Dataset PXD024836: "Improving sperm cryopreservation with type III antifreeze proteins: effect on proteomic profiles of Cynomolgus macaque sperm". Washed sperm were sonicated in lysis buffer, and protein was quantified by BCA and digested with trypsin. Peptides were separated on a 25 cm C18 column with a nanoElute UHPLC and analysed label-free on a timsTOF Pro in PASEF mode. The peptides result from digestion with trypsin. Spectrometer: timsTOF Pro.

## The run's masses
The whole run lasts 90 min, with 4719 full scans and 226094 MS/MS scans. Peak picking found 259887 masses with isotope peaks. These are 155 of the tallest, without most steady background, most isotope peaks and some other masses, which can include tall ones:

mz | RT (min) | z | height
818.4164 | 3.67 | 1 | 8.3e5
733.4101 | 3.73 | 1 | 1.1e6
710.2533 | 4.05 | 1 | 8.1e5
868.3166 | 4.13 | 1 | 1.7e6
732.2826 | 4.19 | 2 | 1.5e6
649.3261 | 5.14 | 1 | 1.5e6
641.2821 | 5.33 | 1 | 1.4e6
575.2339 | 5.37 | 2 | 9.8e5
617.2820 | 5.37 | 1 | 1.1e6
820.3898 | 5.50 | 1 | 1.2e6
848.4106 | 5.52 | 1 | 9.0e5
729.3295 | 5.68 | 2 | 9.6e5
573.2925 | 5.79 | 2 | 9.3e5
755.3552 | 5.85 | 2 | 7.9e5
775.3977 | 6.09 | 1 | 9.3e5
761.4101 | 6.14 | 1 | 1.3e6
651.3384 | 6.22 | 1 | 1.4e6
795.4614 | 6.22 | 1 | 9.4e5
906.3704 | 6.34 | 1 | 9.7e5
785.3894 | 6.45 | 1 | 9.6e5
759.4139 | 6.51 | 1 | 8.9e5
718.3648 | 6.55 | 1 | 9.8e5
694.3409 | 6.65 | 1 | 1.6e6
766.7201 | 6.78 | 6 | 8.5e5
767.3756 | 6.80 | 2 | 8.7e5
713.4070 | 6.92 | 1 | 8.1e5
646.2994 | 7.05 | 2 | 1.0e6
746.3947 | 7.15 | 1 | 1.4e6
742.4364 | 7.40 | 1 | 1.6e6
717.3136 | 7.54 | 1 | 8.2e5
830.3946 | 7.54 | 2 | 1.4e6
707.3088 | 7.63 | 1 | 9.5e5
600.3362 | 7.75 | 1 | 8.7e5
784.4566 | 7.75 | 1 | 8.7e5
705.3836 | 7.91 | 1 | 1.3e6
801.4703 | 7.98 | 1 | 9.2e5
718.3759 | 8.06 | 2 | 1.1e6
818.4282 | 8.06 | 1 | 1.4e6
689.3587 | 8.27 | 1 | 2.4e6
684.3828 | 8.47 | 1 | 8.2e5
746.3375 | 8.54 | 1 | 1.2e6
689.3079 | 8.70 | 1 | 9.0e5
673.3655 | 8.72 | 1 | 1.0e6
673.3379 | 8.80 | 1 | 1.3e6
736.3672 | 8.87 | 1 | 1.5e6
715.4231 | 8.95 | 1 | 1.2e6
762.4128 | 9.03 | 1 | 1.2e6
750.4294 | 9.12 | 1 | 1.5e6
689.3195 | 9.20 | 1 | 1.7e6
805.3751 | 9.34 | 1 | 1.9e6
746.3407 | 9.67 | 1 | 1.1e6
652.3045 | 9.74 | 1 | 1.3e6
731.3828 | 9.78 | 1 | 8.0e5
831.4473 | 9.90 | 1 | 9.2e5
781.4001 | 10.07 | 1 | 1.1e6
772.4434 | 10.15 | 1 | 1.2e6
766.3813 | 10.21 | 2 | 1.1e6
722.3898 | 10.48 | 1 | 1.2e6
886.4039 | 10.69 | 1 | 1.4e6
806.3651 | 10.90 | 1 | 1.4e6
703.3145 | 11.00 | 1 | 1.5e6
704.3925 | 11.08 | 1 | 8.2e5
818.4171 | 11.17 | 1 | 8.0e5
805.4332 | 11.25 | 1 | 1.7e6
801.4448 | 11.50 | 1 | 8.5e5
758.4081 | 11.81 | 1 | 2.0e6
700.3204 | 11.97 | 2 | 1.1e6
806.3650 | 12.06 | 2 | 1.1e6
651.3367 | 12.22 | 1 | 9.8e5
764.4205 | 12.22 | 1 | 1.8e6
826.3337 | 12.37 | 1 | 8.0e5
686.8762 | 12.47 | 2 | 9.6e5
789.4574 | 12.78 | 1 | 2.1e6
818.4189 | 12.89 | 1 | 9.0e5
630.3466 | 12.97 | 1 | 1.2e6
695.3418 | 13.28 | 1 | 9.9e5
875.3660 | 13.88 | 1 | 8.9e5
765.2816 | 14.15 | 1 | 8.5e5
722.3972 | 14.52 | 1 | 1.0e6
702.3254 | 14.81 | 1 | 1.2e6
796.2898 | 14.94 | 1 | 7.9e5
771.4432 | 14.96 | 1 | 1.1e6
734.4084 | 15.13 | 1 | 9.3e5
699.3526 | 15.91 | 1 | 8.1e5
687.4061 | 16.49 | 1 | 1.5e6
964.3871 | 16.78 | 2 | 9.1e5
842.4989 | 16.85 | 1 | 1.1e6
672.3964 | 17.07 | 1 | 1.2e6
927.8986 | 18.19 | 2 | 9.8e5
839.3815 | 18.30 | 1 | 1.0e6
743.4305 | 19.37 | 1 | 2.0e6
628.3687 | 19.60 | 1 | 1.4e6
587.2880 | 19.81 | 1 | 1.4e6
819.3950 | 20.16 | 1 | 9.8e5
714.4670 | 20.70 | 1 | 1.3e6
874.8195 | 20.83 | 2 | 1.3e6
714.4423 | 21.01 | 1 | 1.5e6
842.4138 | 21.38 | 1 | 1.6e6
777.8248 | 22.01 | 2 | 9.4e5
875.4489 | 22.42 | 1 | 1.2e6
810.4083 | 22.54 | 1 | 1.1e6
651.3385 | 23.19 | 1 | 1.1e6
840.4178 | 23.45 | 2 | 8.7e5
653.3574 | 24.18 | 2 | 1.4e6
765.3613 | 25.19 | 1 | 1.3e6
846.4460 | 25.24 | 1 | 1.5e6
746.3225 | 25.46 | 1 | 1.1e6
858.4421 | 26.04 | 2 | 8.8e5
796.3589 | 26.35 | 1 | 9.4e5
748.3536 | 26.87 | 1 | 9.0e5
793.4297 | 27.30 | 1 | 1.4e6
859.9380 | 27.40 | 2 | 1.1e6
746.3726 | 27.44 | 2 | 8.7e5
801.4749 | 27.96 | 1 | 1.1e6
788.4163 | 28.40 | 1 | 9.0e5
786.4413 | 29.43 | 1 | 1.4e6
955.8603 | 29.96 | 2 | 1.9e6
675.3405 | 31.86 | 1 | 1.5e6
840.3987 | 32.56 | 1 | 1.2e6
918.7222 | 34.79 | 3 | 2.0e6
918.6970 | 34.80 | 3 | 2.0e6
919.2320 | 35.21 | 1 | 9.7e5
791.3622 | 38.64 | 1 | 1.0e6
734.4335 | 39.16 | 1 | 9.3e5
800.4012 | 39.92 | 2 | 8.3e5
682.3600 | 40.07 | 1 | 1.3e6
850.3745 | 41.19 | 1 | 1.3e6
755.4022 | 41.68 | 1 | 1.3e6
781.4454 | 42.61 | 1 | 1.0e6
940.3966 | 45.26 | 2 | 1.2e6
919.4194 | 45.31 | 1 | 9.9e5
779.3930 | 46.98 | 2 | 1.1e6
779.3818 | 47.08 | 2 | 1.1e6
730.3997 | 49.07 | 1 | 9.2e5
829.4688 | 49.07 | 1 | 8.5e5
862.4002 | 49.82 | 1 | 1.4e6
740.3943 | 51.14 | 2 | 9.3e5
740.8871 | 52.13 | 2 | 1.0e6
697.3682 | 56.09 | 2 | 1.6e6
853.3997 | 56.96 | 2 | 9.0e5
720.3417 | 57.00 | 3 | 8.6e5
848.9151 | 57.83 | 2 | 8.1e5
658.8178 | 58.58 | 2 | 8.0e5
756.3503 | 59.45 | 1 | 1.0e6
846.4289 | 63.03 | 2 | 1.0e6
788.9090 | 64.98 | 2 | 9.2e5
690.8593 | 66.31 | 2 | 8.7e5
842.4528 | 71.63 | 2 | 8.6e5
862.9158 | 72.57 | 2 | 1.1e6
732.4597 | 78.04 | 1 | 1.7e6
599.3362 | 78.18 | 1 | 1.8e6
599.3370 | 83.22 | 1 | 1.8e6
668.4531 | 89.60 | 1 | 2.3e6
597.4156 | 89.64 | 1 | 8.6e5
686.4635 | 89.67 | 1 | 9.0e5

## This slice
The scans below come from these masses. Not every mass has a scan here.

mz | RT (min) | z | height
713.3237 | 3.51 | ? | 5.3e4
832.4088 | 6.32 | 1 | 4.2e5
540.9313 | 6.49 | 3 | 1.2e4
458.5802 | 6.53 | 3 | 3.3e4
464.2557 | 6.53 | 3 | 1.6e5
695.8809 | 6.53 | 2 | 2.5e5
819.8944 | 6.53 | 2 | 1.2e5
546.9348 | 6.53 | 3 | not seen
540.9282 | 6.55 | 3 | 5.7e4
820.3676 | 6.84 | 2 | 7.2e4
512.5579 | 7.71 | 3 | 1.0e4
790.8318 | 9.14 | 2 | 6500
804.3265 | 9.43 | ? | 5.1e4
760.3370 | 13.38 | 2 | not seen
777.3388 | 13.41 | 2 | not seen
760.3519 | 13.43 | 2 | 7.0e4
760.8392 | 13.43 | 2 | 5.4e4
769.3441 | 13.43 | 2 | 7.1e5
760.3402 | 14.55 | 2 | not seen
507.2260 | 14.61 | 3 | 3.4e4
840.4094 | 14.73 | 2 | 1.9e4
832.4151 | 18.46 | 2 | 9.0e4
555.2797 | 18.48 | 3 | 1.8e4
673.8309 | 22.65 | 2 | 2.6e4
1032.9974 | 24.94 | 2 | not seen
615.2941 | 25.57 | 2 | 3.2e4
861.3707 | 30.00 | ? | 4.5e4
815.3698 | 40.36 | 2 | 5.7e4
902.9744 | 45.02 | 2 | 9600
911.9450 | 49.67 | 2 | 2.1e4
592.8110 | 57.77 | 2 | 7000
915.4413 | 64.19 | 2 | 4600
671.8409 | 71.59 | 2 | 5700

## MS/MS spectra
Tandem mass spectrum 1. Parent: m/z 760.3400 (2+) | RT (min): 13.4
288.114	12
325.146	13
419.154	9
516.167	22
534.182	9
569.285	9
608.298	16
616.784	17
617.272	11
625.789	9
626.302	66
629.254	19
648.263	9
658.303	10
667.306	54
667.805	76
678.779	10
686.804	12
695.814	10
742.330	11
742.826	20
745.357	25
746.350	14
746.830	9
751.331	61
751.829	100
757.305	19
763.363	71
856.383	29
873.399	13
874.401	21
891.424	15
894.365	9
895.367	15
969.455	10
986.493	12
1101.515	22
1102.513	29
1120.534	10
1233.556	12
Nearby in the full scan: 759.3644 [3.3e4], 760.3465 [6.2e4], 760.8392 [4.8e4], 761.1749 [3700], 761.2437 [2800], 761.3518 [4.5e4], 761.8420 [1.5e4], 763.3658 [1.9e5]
Labelled peaks: nothing assigned
Top hit: unassigned

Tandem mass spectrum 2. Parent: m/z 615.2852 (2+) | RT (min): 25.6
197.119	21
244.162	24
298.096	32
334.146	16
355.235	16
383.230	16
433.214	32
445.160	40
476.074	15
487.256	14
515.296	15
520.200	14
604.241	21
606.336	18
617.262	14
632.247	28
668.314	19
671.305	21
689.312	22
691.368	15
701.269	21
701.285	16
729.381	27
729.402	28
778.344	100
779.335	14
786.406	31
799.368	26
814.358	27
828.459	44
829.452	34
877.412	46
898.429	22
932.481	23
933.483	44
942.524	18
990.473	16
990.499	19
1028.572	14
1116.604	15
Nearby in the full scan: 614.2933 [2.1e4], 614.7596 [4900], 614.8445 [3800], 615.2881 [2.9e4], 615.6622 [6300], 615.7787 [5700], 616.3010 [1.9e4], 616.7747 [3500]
Labelled peaks:
  244.162 y2
  298.096 b2
  445.160 b3
  701.285 b6
  814.358 b7
  932.481 y9
Top hit: C[Carbamidomethyl]HFAQGIGDPK
Assignment confidence: fairly confident, 95%

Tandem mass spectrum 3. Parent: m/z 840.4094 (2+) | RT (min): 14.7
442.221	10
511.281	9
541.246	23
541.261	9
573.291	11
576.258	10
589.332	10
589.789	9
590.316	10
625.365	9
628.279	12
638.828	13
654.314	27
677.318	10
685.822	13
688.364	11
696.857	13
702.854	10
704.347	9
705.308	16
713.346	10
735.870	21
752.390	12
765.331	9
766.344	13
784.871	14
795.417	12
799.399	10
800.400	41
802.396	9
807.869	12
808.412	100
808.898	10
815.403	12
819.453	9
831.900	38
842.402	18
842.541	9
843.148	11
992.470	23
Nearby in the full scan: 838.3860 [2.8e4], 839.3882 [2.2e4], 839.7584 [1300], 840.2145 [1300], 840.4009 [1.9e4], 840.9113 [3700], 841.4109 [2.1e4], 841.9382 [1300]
Labelled peaks:
  541.261 y4
  628.279 y5
  688.364 b6
  831.900 p-NH3^2
  992.470 y8
Top hit: LM[Oxidation]ISNIVQHSPHC[Carbamidomethyl]K
Assignment confidence: tentative, 60%

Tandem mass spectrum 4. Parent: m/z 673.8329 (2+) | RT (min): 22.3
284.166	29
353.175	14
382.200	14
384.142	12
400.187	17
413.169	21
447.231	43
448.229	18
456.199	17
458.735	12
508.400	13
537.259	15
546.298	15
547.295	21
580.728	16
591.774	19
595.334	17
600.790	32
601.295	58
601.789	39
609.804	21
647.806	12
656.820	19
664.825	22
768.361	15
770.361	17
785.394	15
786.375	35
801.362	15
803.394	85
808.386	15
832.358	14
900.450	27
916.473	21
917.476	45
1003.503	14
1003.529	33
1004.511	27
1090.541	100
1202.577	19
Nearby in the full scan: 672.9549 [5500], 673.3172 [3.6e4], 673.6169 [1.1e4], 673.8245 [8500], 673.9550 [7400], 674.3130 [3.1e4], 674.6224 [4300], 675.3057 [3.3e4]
Labelled peaks:
  284.166 y2
  413.169 b5-H2O
  447.231 y3
  458.735 y7^2
  537.259 y9-NH3^2
  546.298 y4
  591.774 b11-H2O^2
  600.790 b11^2
  601.295 y10-NH3^2
  609.804 y10^2
  664.825 p-H2O^2
  785.394 y6-H2O
  786.375 y6-NH3
  801.362 b8
  803.394 y6
  900.450 b9
  916.473 y7
  1003.529 y8
  1090.541 y9
Top hit: GAQSSLQEVYHK
Assignment confidence: confident, 99%

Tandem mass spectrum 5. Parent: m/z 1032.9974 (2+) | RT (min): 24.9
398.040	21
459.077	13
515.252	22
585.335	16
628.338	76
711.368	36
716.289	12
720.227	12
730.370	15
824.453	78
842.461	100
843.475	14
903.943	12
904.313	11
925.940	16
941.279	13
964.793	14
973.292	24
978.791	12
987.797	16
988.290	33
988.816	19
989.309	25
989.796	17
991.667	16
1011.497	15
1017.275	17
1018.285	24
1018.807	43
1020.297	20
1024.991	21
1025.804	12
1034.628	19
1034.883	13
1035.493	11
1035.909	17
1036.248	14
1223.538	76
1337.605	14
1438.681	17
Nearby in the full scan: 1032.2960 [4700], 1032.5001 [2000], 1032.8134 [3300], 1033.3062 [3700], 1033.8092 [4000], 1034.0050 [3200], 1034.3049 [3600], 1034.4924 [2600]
Labelled peaks: nothing assigned
Top hit: no confident match

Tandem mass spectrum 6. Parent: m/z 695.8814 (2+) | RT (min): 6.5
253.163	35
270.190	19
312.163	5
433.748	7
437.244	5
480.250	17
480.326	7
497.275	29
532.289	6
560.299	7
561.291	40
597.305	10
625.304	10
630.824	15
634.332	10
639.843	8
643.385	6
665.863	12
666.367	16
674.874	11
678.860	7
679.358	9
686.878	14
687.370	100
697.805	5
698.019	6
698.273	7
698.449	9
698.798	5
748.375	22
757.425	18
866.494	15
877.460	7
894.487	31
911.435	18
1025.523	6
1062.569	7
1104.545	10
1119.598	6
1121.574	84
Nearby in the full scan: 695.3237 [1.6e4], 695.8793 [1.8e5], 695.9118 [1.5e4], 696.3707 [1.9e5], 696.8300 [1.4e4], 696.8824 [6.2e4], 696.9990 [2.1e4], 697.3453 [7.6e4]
Labelled peaks:
  253.163 b2-NH3
  270.190 b2
  312.163 y3-NH3
  480.250 y5-NH3
  480.326 b4
  497.275 y5
  560.299 b10^2
  561.291 y10^2
  625.304 int PLYNH
  630.824 y11-NH3^2
  634.332 y6
  643.385 b5
  686.878 p-H2O^2
  687.370 p-NH3^2
  748.375 y7
  757.425 b6
  866.494 a7
  877.460 b7-NH3
  894.487 b7
  911.435 y8
  1062.569 b9
  1104.545 y10-NH3
  1119.598 b10
  1121.574 y10
Top hit: LRPLYNHPAGPR
Assignment confidence: confident, 99%

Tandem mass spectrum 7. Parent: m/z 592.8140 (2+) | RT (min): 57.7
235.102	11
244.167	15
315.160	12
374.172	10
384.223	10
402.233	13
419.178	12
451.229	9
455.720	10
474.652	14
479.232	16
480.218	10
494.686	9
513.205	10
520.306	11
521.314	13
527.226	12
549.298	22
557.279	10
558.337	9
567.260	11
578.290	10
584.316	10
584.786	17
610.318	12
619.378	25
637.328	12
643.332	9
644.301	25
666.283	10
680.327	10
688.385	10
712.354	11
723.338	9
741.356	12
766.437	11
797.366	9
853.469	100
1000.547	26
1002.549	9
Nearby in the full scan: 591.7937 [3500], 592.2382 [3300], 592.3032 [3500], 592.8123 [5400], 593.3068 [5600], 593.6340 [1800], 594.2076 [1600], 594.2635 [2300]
Labelled peaks:
  244.167 y2
  520.306 y4
  549.298 y9^2
  578.290 int PFSFV
  619.378 y5
  741.356 int PFSFVY
  766.437 y6
  853.469 y7
  1000.547 y8
Top hit: SPFSFVYLPK
Assignment confidence: confident, 99%

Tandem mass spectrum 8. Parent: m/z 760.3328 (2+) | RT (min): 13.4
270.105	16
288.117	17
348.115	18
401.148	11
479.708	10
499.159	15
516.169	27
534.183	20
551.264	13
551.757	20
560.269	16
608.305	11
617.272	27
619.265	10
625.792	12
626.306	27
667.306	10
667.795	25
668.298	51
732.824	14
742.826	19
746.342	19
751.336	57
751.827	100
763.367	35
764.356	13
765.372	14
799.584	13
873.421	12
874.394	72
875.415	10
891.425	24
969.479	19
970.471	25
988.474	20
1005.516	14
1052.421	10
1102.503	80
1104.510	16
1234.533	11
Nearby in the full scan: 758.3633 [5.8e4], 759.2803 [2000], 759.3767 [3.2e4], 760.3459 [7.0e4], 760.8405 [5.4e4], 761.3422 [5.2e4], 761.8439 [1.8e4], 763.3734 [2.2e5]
Labelled peaks:
  270.105 b3
  401.148 b4
  516.169 b5
  551.264 y10-H2O^2
  551.757 y10-NH3^2
  560.269 y10^2
  608.305 y6-H2O
  617.272 y11-NH3^2
  625.792 y11^2
  626.306 y6
  667.306 y12^2
  746.342 y7-NH3
  751.336 p-H2O^2
  751.827 p-NH3^2
  763.367 y7
  873.421 y8-H2O
  874.394 y8-NH3
  891.425 y8
  1102.503 y10-NH3
Top hit: GET[Dehydrated]MDLQHGSSFTK
Assignment confidence: doubtful, 20%
Could also be: GETMD[Dehydrated]LQHGSSFTK (doubtful, 15%)
The fragments leave the site open.

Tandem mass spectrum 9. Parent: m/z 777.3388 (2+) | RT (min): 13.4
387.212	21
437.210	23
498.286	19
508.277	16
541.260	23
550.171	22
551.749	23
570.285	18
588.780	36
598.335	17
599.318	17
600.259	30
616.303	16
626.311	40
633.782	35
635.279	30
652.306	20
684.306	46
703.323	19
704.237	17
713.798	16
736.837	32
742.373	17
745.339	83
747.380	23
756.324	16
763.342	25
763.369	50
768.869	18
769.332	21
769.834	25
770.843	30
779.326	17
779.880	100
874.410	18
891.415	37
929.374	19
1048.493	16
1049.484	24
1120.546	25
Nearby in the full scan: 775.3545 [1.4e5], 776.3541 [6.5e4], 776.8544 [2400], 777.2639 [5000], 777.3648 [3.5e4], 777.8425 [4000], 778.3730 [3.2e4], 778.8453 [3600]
Labelled peaks:
  437.210 y8-H2O^2
  550.171 b5
  551.749 y10-NH3^2
  626.311 y6
  633.782 y11^2
  652.306 y12-CH4SO^2
  684.306 y12^2
  745.339 y7-H2O
  763.369 y7
  891.415 y8
Top hit: GETM[Oxidation]DLQHGSSFTK
Assignment confidence: fairly confident, 90%

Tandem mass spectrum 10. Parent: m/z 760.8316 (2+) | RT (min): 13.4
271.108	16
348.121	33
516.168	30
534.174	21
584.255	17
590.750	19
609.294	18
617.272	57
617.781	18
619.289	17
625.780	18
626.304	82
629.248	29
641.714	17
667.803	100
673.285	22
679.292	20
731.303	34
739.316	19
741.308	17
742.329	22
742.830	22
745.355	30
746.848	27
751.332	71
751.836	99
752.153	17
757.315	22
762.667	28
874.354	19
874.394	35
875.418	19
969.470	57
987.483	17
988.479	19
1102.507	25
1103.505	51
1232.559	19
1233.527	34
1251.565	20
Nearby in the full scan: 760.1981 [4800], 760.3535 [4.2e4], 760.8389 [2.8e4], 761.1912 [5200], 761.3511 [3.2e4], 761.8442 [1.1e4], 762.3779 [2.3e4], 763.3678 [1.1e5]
Labelled peaks:
  348.121 int TMD
  516.168 b5-H2O
  534.174 b5
  609.294 y6-NH3
  617.272 y11^2
  626.304 y6
  629.248 b6-H2O
  667.803 y12^2
  745.355 y7-H2O
  751.836 p-H2O^2
  874.394 y8
  969.470 y9-H2O
  987.483 y9
  988.479 y9 iso1
  1102.507 y10
  1233.527 y11
Top hit: GETMDLQ[Ammonia-loss]HGSSFTK
Assignment confidence: tentative, 40%

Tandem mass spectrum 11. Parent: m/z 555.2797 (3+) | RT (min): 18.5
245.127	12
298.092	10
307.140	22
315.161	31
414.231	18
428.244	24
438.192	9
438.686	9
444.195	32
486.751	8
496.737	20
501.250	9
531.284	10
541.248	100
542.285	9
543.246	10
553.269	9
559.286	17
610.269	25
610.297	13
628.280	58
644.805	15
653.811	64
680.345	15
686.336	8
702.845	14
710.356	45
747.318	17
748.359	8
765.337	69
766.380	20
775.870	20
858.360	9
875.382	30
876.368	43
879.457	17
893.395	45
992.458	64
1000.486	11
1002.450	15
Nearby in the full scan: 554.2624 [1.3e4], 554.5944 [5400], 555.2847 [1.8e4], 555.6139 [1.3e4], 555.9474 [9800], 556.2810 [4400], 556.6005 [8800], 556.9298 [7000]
Labelled peaks:
  245.127 b2
  298.092 int HC[Carbamidomethyl]
  307.140 y2
  315.161 int ISN
  414.231 int SNIV
  428.244 int ISNI
  438.192 y7-H2O^2
  438.686 y7-NH3^2
  444.195 y3
  496.737 y8^2
  541.248 y4
  553.269 y9^2
  559.286 b5
  610.269 y5-H2O
  610.297 y10^2
  628.280 y5
  644.805 y11-H2O^2
  653.811 y11^2
  710.356 y12^2
  747.318 y6-H2O
  765.337 y6
  775.870 y13^2
  875.382 y7-H2O
  876.368 y7-NH3
  893.395 y7
  992.458 y8
Top hit: LMISNIVQHSPHC[Carbamidomethyl]K
Assignment confidence: confident, 99%

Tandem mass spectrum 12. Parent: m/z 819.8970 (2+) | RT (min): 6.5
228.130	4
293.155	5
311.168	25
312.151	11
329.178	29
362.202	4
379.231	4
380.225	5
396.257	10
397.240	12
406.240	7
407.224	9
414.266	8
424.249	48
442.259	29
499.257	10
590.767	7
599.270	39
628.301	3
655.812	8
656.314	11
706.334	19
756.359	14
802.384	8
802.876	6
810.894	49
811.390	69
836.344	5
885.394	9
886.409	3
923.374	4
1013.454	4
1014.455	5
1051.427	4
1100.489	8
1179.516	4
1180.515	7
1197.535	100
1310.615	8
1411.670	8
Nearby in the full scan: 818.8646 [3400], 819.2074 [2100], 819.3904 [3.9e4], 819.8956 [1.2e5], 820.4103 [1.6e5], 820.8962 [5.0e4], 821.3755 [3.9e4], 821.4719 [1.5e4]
Labelled peaks:
  228.130 b2
  311.168 b3-H2O
  312.151 b3-NH3
  329.178 b3
  362.202 y3
  414.266 a4
  424.249 b4-H2O
  442.259 b4
  499.257 y4
  599.270 y10^2
  628.301 y5
  655.812 y11^2
  656.314 y11^2 iso1
  706.334 y12^2
  756.359 y6
  810.894 p-H2O^2
  811.390 p-NH3^2
  885.394 y7
  1013.454 y8
  1014.455 y8 iso1
  1100.489 y9
  1179.516 y10-H2O
  1180.515 y10-NH3
  1197.535 y10
  1310.615 y11
  1411.670 y12
Top hit: QVTIPSQEQEHSQK
Assignment confidence: confident, 99%

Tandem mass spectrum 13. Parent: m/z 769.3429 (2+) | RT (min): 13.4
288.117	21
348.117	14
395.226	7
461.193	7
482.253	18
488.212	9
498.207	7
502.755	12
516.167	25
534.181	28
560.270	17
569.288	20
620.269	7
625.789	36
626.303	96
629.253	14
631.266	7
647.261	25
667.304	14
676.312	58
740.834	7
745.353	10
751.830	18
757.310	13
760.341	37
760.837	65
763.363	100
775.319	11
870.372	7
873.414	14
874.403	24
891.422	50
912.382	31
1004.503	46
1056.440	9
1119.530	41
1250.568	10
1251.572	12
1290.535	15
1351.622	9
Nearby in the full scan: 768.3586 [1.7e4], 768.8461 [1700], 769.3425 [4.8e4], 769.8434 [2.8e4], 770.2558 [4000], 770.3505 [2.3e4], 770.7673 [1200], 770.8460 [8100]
Compared with scan 9, the neutral mass is about 15.99 Da lighter. Shared peaks include that scan's y6, y7 and y8. Moved by the same mass, divided by the ion's charge: scan 9's b5 to 534.181, y11^2 to 625.789, y12^2 to 676.312.
Labelled peaks:
  288.117 b3
  348.117 int TMD
  395.226 y3
  482.253 y4
  488.212 int MDLQ
  502.755 y9^2
  516.167 b5-H2O
  534.181 b5
  560.270 y10^2
  569.288 y5
  625.789 y11^2
  626.303 y6
  629.253 b6-H2O
  647.261 b6
  667.304 y12-H2O^2
  676.312 y12^2
  740.834 y13^2
  745.353 y7-H2O
  757.310 b7-H2O
  760.341 p-H2O^2
  760.837 p-NH3^2
  763.363 y7
  775.319 b7
  873.414 y8-H2O
  874.403 y8-NH3
  891.422 y8
  912.382 b8
  1004.503 y9
  1056.440 b10
  1119.530 y10
  1250.568 y11
  1251.572 y11 iso1
  1290.535 b12
  1351.622 y12
Top hit: GETMDLQHGSSFTK
Assignment confidence: confident, 99%

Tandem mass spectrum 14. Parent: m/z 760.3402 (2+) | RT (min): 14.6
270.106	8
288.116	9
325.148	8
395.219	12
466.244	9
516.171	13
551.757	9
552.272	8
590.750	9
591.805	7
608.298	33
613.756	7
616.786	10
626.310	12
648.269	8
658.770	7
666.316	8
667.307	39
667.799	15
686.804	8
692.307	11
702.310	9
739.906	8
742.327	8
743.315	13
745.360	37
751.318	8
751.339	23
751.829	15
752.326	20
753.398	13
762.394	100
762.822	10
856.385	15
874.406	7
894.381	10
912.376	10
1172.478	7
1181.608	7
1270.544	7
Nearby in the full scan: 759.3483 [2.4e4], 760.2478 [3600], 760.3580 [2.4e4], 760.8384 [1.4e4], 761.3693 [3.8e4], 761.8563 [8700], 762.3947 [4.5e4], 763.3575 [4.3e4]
Labelled peaks:
  270.106 b3-H2O
  288.116 b3
  395.219 y3
  516.171 b5-H2O
  608.298 y6
  616.786 y11^2
  667.307 y12^2
  745.360 y7
  751.339 p-H2O^2
  751.829 p-NH3^2
  752.326 p-NH3^2 iso1
  856.385 y8-NH3
  912.376 b8
Top hit: GETMDLQHGSS[Dehydrated]FTK
Assignment confidence: doubtful, 15%
Could also be: GETMDLQHGS[Dehydrated]SFTK (doubtful, 15%); GETMDLQHGSSFT[Dehydrated]K (doubtful, 10%)
The fragments leave the site open.

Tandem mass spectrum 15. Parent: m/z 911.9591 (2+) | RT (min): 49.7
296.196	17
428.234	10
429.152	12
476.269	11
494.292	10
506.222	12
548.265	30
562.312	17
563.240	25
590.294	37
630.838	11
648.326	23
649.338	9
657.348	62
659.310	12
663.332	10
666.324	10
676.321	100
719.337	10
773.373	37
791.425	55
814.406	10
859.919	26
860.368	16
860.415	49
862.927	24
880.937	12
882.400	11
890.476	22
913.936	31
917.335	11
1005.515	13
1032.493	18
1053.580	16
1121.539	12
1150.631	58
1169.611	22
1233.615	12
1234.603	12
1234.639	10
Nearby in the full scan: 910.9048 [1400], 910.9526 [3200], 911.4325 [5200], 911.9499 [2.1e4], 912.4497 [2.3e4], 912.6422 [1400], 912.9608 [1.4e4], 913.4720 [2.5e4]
Labelled peaks:
  296.196 b3
  562.312 y5
  590.294 b5
  791.425 y7
  890.476 y8
  1005.515 y9
  1032.493 b9
  1233.615 y11
Top hit: VPVMYLDDVTQSQSLK
Assignment confidence: fairly confident, 90%

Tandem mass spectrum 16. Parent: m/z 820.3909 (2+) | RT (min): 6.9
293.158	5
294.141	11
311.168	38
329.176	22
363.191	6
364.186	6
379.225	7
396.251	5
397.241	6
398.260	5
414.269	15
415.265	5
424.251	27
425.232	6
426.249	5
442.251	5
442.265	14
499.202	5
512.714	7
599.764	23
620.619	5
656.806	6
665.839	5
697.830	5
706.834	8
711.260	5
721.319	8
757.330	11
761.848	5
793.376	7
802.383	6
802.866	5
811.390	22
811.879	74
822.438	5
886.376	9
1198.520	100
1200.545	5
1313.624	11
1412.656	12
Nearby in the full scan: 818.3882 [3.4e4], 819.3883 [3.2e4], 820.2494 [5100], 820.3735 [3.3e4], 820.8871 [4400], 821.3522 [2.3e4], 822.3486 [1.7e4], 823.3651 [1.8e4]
Relative to scan 12, the neutral mass is about 0.99 Da heavier. The peaks in common include that scan's b3 and b4. Shifted by that mass, divided by the ion's charge: that scan's y3 to 363.191, y6 to 757.330, y7 to 886.376, y10 to 1198.520, y10^2 to 599.764.
Labelled peaks:
  311.168 b3-H2O
  329.176 b3
  363.191 y3
  414.269 a4
  424.251 b4-H2O
  425.232 b4-NH3
  442.265 b4
  499.202 y8-NH3^2
  599.764 y10^2
  697.830 y12-H2O^2
  706.834 y12^2
  757.330 y6
  811.390 p-H2O^2
  811.879 p-NH3^2
  886.376 y7
  1198.520 y10
  1412.656 y12
Top hit: QVTIPSQEQEHSQ[Deamidated]K
Assignment confidence: tentative, 50%
Could also be: QVTIPSQEQ[Deamidated]EHSQK (doubtful, 25%)
The fragments leave the site open.

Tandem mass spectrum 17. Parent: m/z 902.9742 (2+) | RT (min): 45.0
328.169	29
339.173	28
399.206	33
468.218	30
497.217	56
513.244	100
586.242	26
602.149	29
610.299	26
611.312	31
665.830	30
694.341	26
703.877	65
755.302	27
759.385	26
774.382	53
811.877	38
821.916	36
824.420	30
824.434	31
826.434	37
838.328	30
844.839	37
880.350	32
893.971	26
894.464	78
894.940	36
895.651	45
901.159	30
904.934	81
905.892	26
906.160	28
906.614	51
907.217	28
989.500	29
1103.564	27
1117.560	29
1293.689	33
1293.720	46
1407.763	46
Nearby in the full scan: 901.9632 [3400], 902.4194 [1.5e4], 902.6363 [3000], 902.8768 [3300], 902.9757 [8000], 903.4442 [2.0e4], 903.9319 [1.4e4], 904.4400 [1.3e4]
Labelled peaks:
  328.169 int PMV
  399.206 b4
  513.244 b5
  610.299 b6
  703.877 y13^2
  824.434 b8
  893.971 p-H2O^2
  894.464 p-NH3^2
  1117.560 b11
Top hit: APMVNPTLGVHEADLLK
Assignment confidence: fairly confident, 90%

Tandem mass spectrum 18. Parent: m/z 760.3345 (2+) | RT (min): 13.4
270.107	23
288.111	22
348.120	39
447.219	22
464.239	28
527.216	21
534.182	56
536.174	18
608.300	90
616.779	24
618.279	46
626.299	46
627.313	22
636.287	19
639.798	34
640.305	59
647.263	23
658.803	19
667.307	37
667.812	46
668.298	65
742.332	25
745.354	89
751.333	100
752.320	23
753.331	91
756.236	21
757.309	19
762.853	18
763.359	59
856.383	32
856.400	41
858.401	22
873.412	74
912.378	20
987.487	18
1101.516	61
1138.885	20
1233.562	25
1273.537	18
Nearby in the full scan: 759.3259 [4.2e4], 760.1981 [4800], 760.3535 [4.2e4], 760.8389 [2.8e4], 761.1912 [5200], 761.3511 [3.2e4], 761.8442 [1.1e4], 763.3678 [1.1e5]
Labelled peaks:
  270.107 b3-H2O
  348.120 int TMD
  447.219 y4-NH3
  534.182 b5
  608.300 y6
  616.779 y11^2
  647.263 b6
  667.307 y12^2
  667.812 y12^2 iso1
  745.354 y7
  751.333 p-H2O^2
  757.309 b7-H2O
  856.383 y8-NH3
  873.412 y8
  912.378 b8
  1101.516 y10
Top hit: GETMDLQHGSSFT[Dehydrated]K
Assignment confidence: tentative, 45%
Could also be: GETMDLQHGSS[Dehydrated]FTK (doubtful, 30%); GETMDLQHGS[Dehydrated]SFTK (doubtful, 10%)
The fragments leave the site open.

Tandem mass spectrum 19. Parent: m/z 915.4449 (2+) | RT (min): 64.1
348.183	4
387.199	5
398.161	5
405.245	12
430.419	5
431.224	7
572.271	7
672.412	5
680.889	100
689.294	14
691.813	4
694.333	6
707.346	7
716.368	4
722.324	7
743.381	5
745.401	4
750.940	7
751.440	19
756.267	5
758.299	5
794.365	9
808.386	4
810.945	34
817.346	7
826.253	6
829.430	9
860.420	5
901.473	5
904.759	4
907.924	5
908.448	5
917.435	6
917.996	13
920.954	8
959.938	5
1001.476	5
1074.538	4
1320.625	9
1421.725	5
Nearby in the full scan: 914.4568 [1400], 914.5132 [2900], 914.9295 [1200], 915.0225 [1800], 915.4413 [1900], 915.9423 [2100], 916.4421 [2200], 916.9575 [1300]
Labelled peaks:
  387.199 y3
  689.294 b7
  716.368 y6
  817.346 b8
  829.430 y7
  1001.476 b10
Top hit: AAC[Carbamidomethyl]SADLQLALESLDPR
Assignment confidence: fairly confident, 90%

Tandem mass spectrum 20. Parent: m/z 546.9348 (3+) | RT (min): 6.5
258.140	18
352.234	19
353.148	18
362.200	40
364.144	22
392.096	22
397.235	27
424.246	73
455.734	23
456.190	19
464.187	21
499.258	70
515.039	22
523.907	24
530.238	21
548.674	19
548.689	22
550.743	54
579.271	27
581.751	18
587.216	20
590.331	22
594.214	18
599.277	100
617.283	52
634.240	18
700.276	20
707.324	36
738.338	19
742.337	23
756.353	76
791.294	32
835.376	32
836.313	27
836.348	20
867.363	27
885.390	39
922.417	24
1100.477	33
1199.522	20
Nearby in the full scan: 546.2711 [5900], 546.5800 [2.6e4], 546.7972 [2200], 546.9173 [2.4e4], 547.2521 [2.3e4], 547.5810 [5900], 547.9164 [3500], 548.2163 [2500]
Same neutral mass as scan 12, in a different charge state and at about the same time. Shared peaks include that scan's y3, y4, y6, y7, y9 and y10^2.
Labelled peaks:
  258.140 y2-NH3
  362.200 y3
  424.246 b4-H2O
  499.258 y4
  550.743 y9^2
  599.277 y10^2
  738.338 b13-NH3^2
  756.353 y6
  885.390 y7
  1100.477 y9
Top hit: QVTIPSQEQEHSQK
Assignment confidence: fairly confident, 90%

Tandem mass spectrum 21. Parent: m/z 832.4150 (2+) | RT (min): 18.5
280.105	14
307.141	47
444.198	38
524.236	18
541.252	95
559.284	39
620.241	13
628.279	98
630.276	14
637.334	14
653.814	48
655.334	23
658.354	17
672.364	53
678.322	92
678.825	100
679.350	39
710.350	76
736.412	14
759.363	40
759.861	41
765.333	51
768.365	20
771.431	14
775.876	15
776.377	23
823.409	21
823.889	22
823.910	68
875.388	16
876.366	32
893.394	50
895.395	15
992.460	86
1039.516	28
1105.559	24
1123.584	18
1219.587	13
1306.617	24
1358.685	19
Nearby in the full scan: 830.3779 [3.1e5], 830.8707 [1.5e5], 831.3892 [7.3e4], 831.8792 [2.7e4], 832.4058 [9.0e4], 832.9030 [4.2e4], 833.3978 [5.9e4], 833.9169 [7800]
Same neutral mass as scan 11, at another charge and at about the same time. Shared peaks include that scan's y4, y5, y6, y7, y8, y11^2, y12^2 and y13^2.
Labelled peaks:
  307.141 y2
  444.198 y3
  541.252 y4
  559.284 b5
  628.279 y5
  653.814 y11^2
  655.334 b6-NH3
  672.364 b6
  679.350 b12^2
  710.350 y12^2
  759.363 b13^2
  759.861 b13^2 iso1
  765.333 y6
  771.431 b7
  775.876 y13^2
  776.377 y13^2 iso1
  823.409 p-H2O^2
  823.910 p-NH3^2
  875.388 y7-H2O
  876.366 y7-NH3
  893.394 y7
  992.460 y8
  1105.559 y9
  1123.584 b10
  1219.587 y10
  1306.617 y11
Top hit: LMISNIVQHSPHC[Carbamidomethyl]K
Assignment confidence: confident, 99%

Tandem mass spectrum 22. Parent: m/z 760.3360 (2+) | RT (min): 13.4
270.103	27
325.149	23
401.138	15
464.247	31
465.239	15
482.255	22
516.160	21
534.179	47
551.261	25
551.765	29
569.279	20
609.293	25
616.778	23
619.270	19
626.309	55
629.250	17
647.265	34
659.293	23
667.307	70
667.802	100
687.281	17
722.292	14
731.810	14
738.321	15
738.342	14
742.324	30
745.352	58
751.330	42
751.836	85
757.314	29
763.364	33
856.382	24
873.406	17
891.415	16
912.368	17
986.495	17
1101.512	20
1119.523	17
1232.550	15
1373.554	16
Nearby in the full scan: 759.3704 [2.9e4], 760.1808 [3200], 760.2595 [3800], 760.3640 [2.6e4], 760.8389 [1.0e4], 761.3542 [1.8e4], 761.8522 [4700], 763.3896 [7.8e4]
Labelled peaks: nothing assigned
Top hit: none found

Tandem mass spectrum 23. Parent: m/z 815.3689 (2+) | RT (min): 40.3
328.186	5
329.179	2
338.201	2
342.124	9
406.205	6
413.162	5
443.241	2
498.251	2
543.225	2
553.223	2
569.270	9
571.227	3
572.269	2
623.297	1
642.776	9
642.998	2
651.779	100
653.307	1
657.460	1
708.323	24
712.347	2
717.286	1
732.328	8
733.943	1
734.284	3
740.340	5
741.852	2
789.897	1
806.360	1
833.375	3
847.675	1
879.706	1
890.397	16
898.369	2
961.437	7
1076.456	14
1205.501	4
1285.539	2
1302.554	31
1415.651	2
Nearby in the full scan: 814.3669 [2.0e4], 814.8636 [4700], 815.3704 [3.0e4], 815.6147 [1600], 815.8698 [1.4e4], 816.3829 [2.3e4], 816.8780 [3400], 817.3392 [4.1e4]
Labelled peaks:
  328.186 b3
  342.124 int PED
  406.205 y3
  413.162 int PEDA
  569.270 y4
  571.227 int PEDAGT
  642.776 y11-H2O^2
  651.779 y11^2
  708.323 y12^2
  712.347 a7
  732.328 y5
  740.340 b7
  806.360 p-H2O^2
  833.375 y6
  890.397 y7
  961.437 y8
  1076.456 y9
  1205.501 y10
  1285.539 y11-NH3
  1302.554 y11
  1415.651 y12
Top hit: DVLPEDAGTYYC[Carbamidomethyl]VK
Assignment confidence: confident, 99%

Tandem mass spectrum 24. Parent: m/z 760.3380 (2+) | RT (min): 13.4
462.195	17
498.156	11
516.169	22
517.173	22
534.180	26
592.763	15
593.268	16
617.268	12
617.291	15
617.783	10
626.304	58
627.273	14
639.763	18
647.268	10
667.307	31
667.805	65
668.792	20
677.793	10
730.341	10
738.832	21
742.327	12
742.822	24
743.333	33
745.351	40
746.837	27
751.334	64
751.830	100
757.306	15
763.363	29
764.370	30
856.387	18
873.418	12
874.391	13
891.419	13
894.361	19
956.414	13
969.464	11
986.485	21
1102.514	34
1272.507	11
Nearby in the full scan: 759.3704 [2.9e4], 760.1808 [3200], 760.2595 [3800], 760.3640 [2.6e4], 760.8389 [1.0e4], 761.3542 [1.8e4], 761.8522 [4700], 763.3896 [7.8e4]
Labelled peaks: nothing assigned
Top hit: unknown

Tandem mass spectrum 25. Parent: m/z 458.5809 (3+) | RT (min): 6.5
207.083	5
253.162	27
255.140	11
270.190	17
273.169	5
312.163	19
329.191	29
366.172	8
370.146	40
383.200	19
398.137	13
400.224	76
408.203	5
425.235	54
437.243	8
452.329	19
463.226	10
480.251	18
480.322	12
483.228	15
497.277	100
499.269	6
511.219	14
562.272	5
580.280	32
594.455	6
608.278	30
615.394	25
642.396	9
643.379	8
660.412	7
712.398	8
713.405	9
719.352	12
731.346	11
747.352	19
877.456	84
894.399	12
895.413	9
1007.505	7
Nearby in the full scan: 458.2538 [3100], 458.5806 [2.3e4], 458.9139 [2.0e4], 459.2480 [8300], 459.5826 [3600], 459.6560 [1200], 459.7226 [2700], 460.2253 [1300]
Relative to scan 6, the neutral mass is about 17.03 Da lighter. The peaks in common include that scan's b2, b4, b5 and y5. Shifted by that mass: scan 6's b7 to 877.456, y7 to 731.346, y8 to 894.399.
Labelled peaks:
  253.162 b2-NH3
  255.140 y2-NH3
  270.190 b2
  312.163 y3-NH3
  329.191 y3
  366.172 y7^2
  383.200 y4-NH3
  400.224 y4
  452.329 a4
  480.251 y5-NH3
  480.322 b4
  497.277 y5
  608.278 int PLYN[Ammonia-loss]H
  615.394 a5
  643.379 b5
  731.346 y7
  877.456 b7
  894.399 y8
  1007.505 y9
Top hit: LRPLYN[Ammonia-loss]HPAGPR
Assignment confidence: leaning, 75%

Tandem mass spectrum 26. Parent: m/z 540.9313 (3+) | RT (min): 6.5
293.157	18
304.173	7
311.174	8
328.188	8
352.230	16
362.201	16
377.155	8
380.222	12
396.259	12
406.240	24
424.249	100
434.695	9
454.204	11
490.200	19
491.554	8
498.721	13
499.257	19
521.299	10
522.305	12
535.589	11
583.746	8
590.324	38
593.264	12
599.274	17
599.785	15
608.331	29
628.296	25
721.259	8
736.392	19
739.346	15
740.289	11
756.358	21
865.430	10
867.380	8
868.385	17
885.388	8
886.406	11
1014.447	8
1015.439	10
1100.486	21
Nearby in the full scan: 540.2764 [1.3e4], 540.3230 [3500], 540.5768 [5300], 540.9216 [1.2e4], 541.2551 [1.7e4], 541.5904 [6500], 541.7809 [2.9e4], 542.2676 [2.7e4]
Against scan 12, the neutral mass is about 18.01 Da lighter. The peaks in common include scan 12's y3, y4, y5, y6, y7, y9 and y10^2. Moved by the same mass: scan 12's b3 to 311.174, b4 to 424.249.
Labelled peaks:
  293.157 b3-H2O
  311.174 b3
  362.201 y3
  396.259 a4
  406.240 b4-H2O
  424.249 b4
  434.695 y7-NH3^2
  498.721 y8-NH3^2
  499.257 y4
  521.299 b5
  590.324 b6-H2O
  599.274 y10^2
  608.331 b6
  628.296 y5
  736.392 b7
  756.358 y6
  865.430 b8
  867.380 y7-H2O
  868.385 y7-NH3
  885.388 y7
  1100.486 y9
Top hit: QVT[Dehydrated]IPSQEQEHSQK
Assignment confidence: fairly confident, 85%

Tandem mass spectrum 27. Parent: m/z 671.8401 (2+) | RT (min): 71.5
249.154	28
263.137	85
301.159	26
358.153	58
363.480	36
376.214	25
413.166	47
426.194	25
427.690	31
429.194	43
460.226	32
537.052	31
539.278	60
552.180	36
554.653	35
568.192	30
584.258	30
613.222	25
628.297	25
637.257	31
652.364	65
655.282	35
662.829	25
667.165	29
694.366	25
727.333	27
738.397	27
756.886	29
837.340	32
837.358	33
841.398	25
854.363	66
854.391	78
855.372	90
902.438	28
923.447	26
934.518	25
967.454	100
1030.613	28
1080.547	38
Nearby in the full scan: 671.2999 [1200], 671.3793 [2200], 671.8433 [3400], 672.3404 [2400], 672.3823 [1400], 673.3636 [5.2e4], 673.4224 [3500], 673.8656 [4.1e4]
Labelled peaks:
  263.137 y2
  358.153 b3
  376.214 y3
  413.166 int EDAP
  426.194 int PEAQ
  429.194 b4
  539.278 int PEAQI
  652.364 int PEAQIL
  655.282 b6
  662.829 p-H2O^2
  837.358 b8-NH3
  854.391 b8
  967.454 b9
  1080.547 b10
Top hit: IEDAPEAQILPF
Assignment confidence: fairly confident, 90%

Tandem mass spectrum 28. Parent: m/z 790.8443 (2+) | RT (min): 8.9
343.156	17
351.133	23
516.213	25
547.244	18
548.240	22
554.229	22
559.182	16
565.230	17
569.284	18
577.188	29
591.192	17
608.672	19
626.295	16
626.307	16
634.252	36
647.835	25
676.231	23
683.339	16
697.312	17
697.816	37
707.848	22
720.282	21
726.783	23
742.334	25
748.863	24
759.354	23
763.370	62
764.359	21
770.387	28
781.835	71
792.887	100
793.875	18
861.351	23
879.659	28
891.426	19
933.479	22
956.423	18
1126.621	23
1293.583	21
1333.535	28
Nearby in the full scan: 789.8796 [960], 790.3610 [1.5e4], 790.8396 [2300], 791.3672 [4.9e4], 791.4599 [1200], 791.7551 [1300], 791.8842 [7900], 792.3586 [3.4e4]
Labelled peaks: nothing assigned
Top hit: no confident match

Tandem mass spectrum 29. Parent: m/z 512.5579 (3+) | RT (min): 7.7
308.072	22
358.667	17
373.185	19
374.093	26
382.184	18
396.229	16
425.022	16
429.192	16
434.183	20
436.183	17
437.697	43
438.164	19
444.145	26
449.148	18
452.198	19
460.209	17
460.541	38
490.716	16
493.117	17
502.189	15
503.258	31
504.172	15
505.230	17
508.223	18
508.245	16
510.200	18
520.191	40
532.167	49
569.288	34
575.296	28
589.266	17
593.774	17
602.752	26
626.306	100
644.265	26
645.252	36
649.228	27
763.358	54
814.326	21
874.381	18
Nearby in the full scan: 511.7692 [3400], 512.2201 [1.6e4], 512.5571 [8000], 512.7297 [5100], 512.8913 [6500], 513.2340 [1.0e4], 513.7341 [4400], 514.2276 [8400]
Labelled peaks:
  373.185 y7-H2O^2
  382.184 y7^2
  437.697 y8-NH3^2
  504.172 a5
  532.167 b5
  569.288 y5
  626.306 y6
  645.252 b6
  763.358 y7
  874.381 y8-NH3
Top hit: GET[Dehydrated]M[Oxidation]DLQHGSSFTK
Assignment confidence: doubtful, 15%
Could also be: GETM[Oxidation]D[Dehydrated]LQHGSSFTK (doubtful, 10%); GE[Dehydrated]TM[Oxidation]DLQHGSSFTK (doubtful, 10%)
The fragments leave the site open.

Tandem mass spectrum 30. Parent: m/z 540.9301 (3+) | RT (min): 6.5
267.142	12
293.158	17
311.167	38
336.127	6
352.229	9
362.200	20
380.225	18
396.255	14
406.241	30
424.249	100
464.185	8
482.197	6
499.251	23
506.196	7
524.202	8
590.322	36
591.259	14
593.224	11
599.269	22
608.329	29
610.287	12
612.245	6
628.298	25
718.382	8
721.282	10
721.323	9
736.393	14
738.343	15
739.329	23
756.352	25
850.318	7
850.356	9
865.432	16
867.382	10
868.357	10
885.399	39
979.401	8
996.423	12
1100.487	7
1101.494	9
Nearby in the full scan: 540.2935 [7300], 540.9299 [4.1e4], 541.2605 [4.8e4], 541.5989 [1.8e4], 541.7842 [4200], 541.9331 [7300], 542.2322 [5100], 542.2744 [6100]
The same precursor as scan 26 and at about the same time. Shared peaks include that scan's b8, y3, y4, y5, y6, y7, y9 and y10^2.
Labelled peaks:
  293.158 b3-H2O
  311.167 b3
  362.200 y3
  396.255 a4
  406.241 b4-H2O
  424.249 b4
  482.197 int QEHS
  499.251 y4
  524.202 int EQEH
  590.322 b6-H2O
  599.269 y10^2
  608.329 b6
  610.287 y5-H2O
  628.298 y5
  718.382 b7-H2O
  736.393 b7
  738.343 y6-H2O
  739.329 y6-NH3
  756.352 y6
  865.432 b8
  867.382 y7-H2O
  868.357 y7-NH3
  885.399 y7
  996.423 y8-NH3
  1100.487 y9
Top hit: QVT[Dehydrated]IPSQEQEHSQK
Assignment confidence: fairly confident, 85%

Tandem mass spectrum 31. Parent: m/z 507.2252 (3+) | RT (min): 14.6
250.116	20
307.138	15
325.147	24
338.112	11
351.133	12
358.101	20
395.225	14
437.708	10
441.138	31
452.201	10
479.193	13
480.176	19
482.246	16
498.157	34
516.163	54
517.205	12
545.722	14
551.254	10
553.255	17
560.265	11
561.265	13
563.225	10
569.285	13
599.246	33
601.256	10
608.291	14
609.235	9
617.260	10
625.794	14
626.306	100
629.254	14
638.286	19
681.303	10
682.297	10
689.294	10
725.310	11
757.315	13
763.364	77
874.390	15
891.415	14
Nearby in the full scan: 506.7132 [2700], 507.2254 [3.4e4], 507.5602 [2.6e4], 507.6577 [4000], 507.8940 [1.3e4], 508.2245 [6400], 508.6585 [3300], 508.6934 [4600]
Against scan 13, the neutral mass is about 18.02 Da lighter. The peaks in common include that scan's y3, y4, y5, y6, y7, y8, y10^2 and y11^2. Moved by the same mass: that scan's b5 to 516.163, b6 to 629.254, b7 to 757.315.
Labelled peaks:
  395.225 y3
  437.708 y8-NH3^2
  482.246 y4
  498.157 b5-H2O
  516.163 b5
  551.254 y10-H2O^2
  560.265 y10^2
  563.225 b11^2
  569.285 y5
  601.256 a6
  608.291 y6-H2O
  625.794 y11^2
  626.306 y6
  629.254 b6
  757.315 b7
  763.364 y7
  874.390 y8-NH3
  891.415 y8
Top hit: GET[Dehydrated]MDLQHGSSFTK
Assignment confidence: tentative, 55%
Could also be: GE[Dehydrated]TMDLQHGSSFTK (doubtful, 30%)
The fragments leave the site open.

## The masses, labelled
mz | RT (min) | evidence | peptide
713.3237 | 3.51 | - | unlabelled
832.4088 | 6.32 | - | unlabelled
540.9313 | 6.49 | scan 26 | QVT[Dehydrated]IPSQEQEHSQK
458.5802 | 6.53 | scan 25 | LRPLYN[Ammonia-loss]HPAGPR (uncertain)
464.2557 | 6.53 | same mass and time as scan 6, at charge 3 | LRPLYNHPAGPR
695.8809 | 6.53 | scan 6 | LRPLYNHPAGPR
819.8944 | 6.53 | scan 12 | QVTIPSQEQEHSQK
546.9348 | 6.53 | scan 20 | QVTIPSQEQEHSQK
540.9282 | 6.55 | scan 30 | QVT[Dehydrated]IPSQEQEHSQK
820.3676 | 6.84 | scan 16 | QVTIPSQEQEHSQ[Deamidated]K (uncertain)
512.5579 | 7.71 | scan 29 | GET[Dehydrated]M[Oxidation]DLQHGSSFTK (only a guess)
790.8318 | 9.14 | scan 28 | unlabelled
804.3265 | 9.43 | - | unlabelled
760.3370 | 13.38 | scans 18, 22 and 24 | GETMDLQHGSSFT[Dehydrated]K (site uncertain)
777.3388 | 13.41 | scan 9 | GETM[Oxidation]DLQHGSSFTK
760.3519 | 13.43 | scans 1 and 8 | GET[Dehydrated]MDLQHGSSFTK (only a guess)
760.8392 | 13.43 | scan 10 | GETMDLQ[Ammonia-loss]HGSSFTK (only a guess)
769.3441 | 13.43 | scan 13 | GETMDLQHGSSFTK
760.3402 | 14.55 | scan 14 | GETMDLQHGSS[Dehydrated]FTK (only a guess)
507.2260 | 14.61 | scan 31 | GET[Dehydrated]MDLQHGSSFTK (site uncertain)
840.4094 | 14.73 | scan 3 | LM[Oxidation]ISNIVQHSPHC[Carbamidomethyl]K (uncertain)
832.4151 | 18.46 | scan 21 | LMISNIVQHSPHC[Carbamidomethyl]K
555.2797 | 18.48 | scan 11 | LMISNIVQHSPHC[Carbamidomethyl]K
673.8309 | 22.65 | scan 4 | GAQSSLQEVYHK
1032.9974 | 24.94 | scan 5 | unlabelled
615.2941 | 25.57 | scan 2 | C[Carbamidomethyl]HFAQGIGDPK
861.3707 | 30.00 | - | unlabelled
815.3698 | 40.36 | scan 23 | DVLPEDAGTYYC[Carbamidomethyl]VK
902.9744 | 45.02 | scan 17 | APMVNPTLGVHEADLLK
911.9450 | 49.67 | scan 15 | VPVMYLDDVTQSQSLK
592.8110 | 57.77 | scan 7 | SPFSFVYLPK
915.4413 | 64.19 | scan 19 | AAC[Carbamidomethyl]SADLQLALESLDPR
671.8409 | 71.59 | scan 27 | IEDAPEAQILPF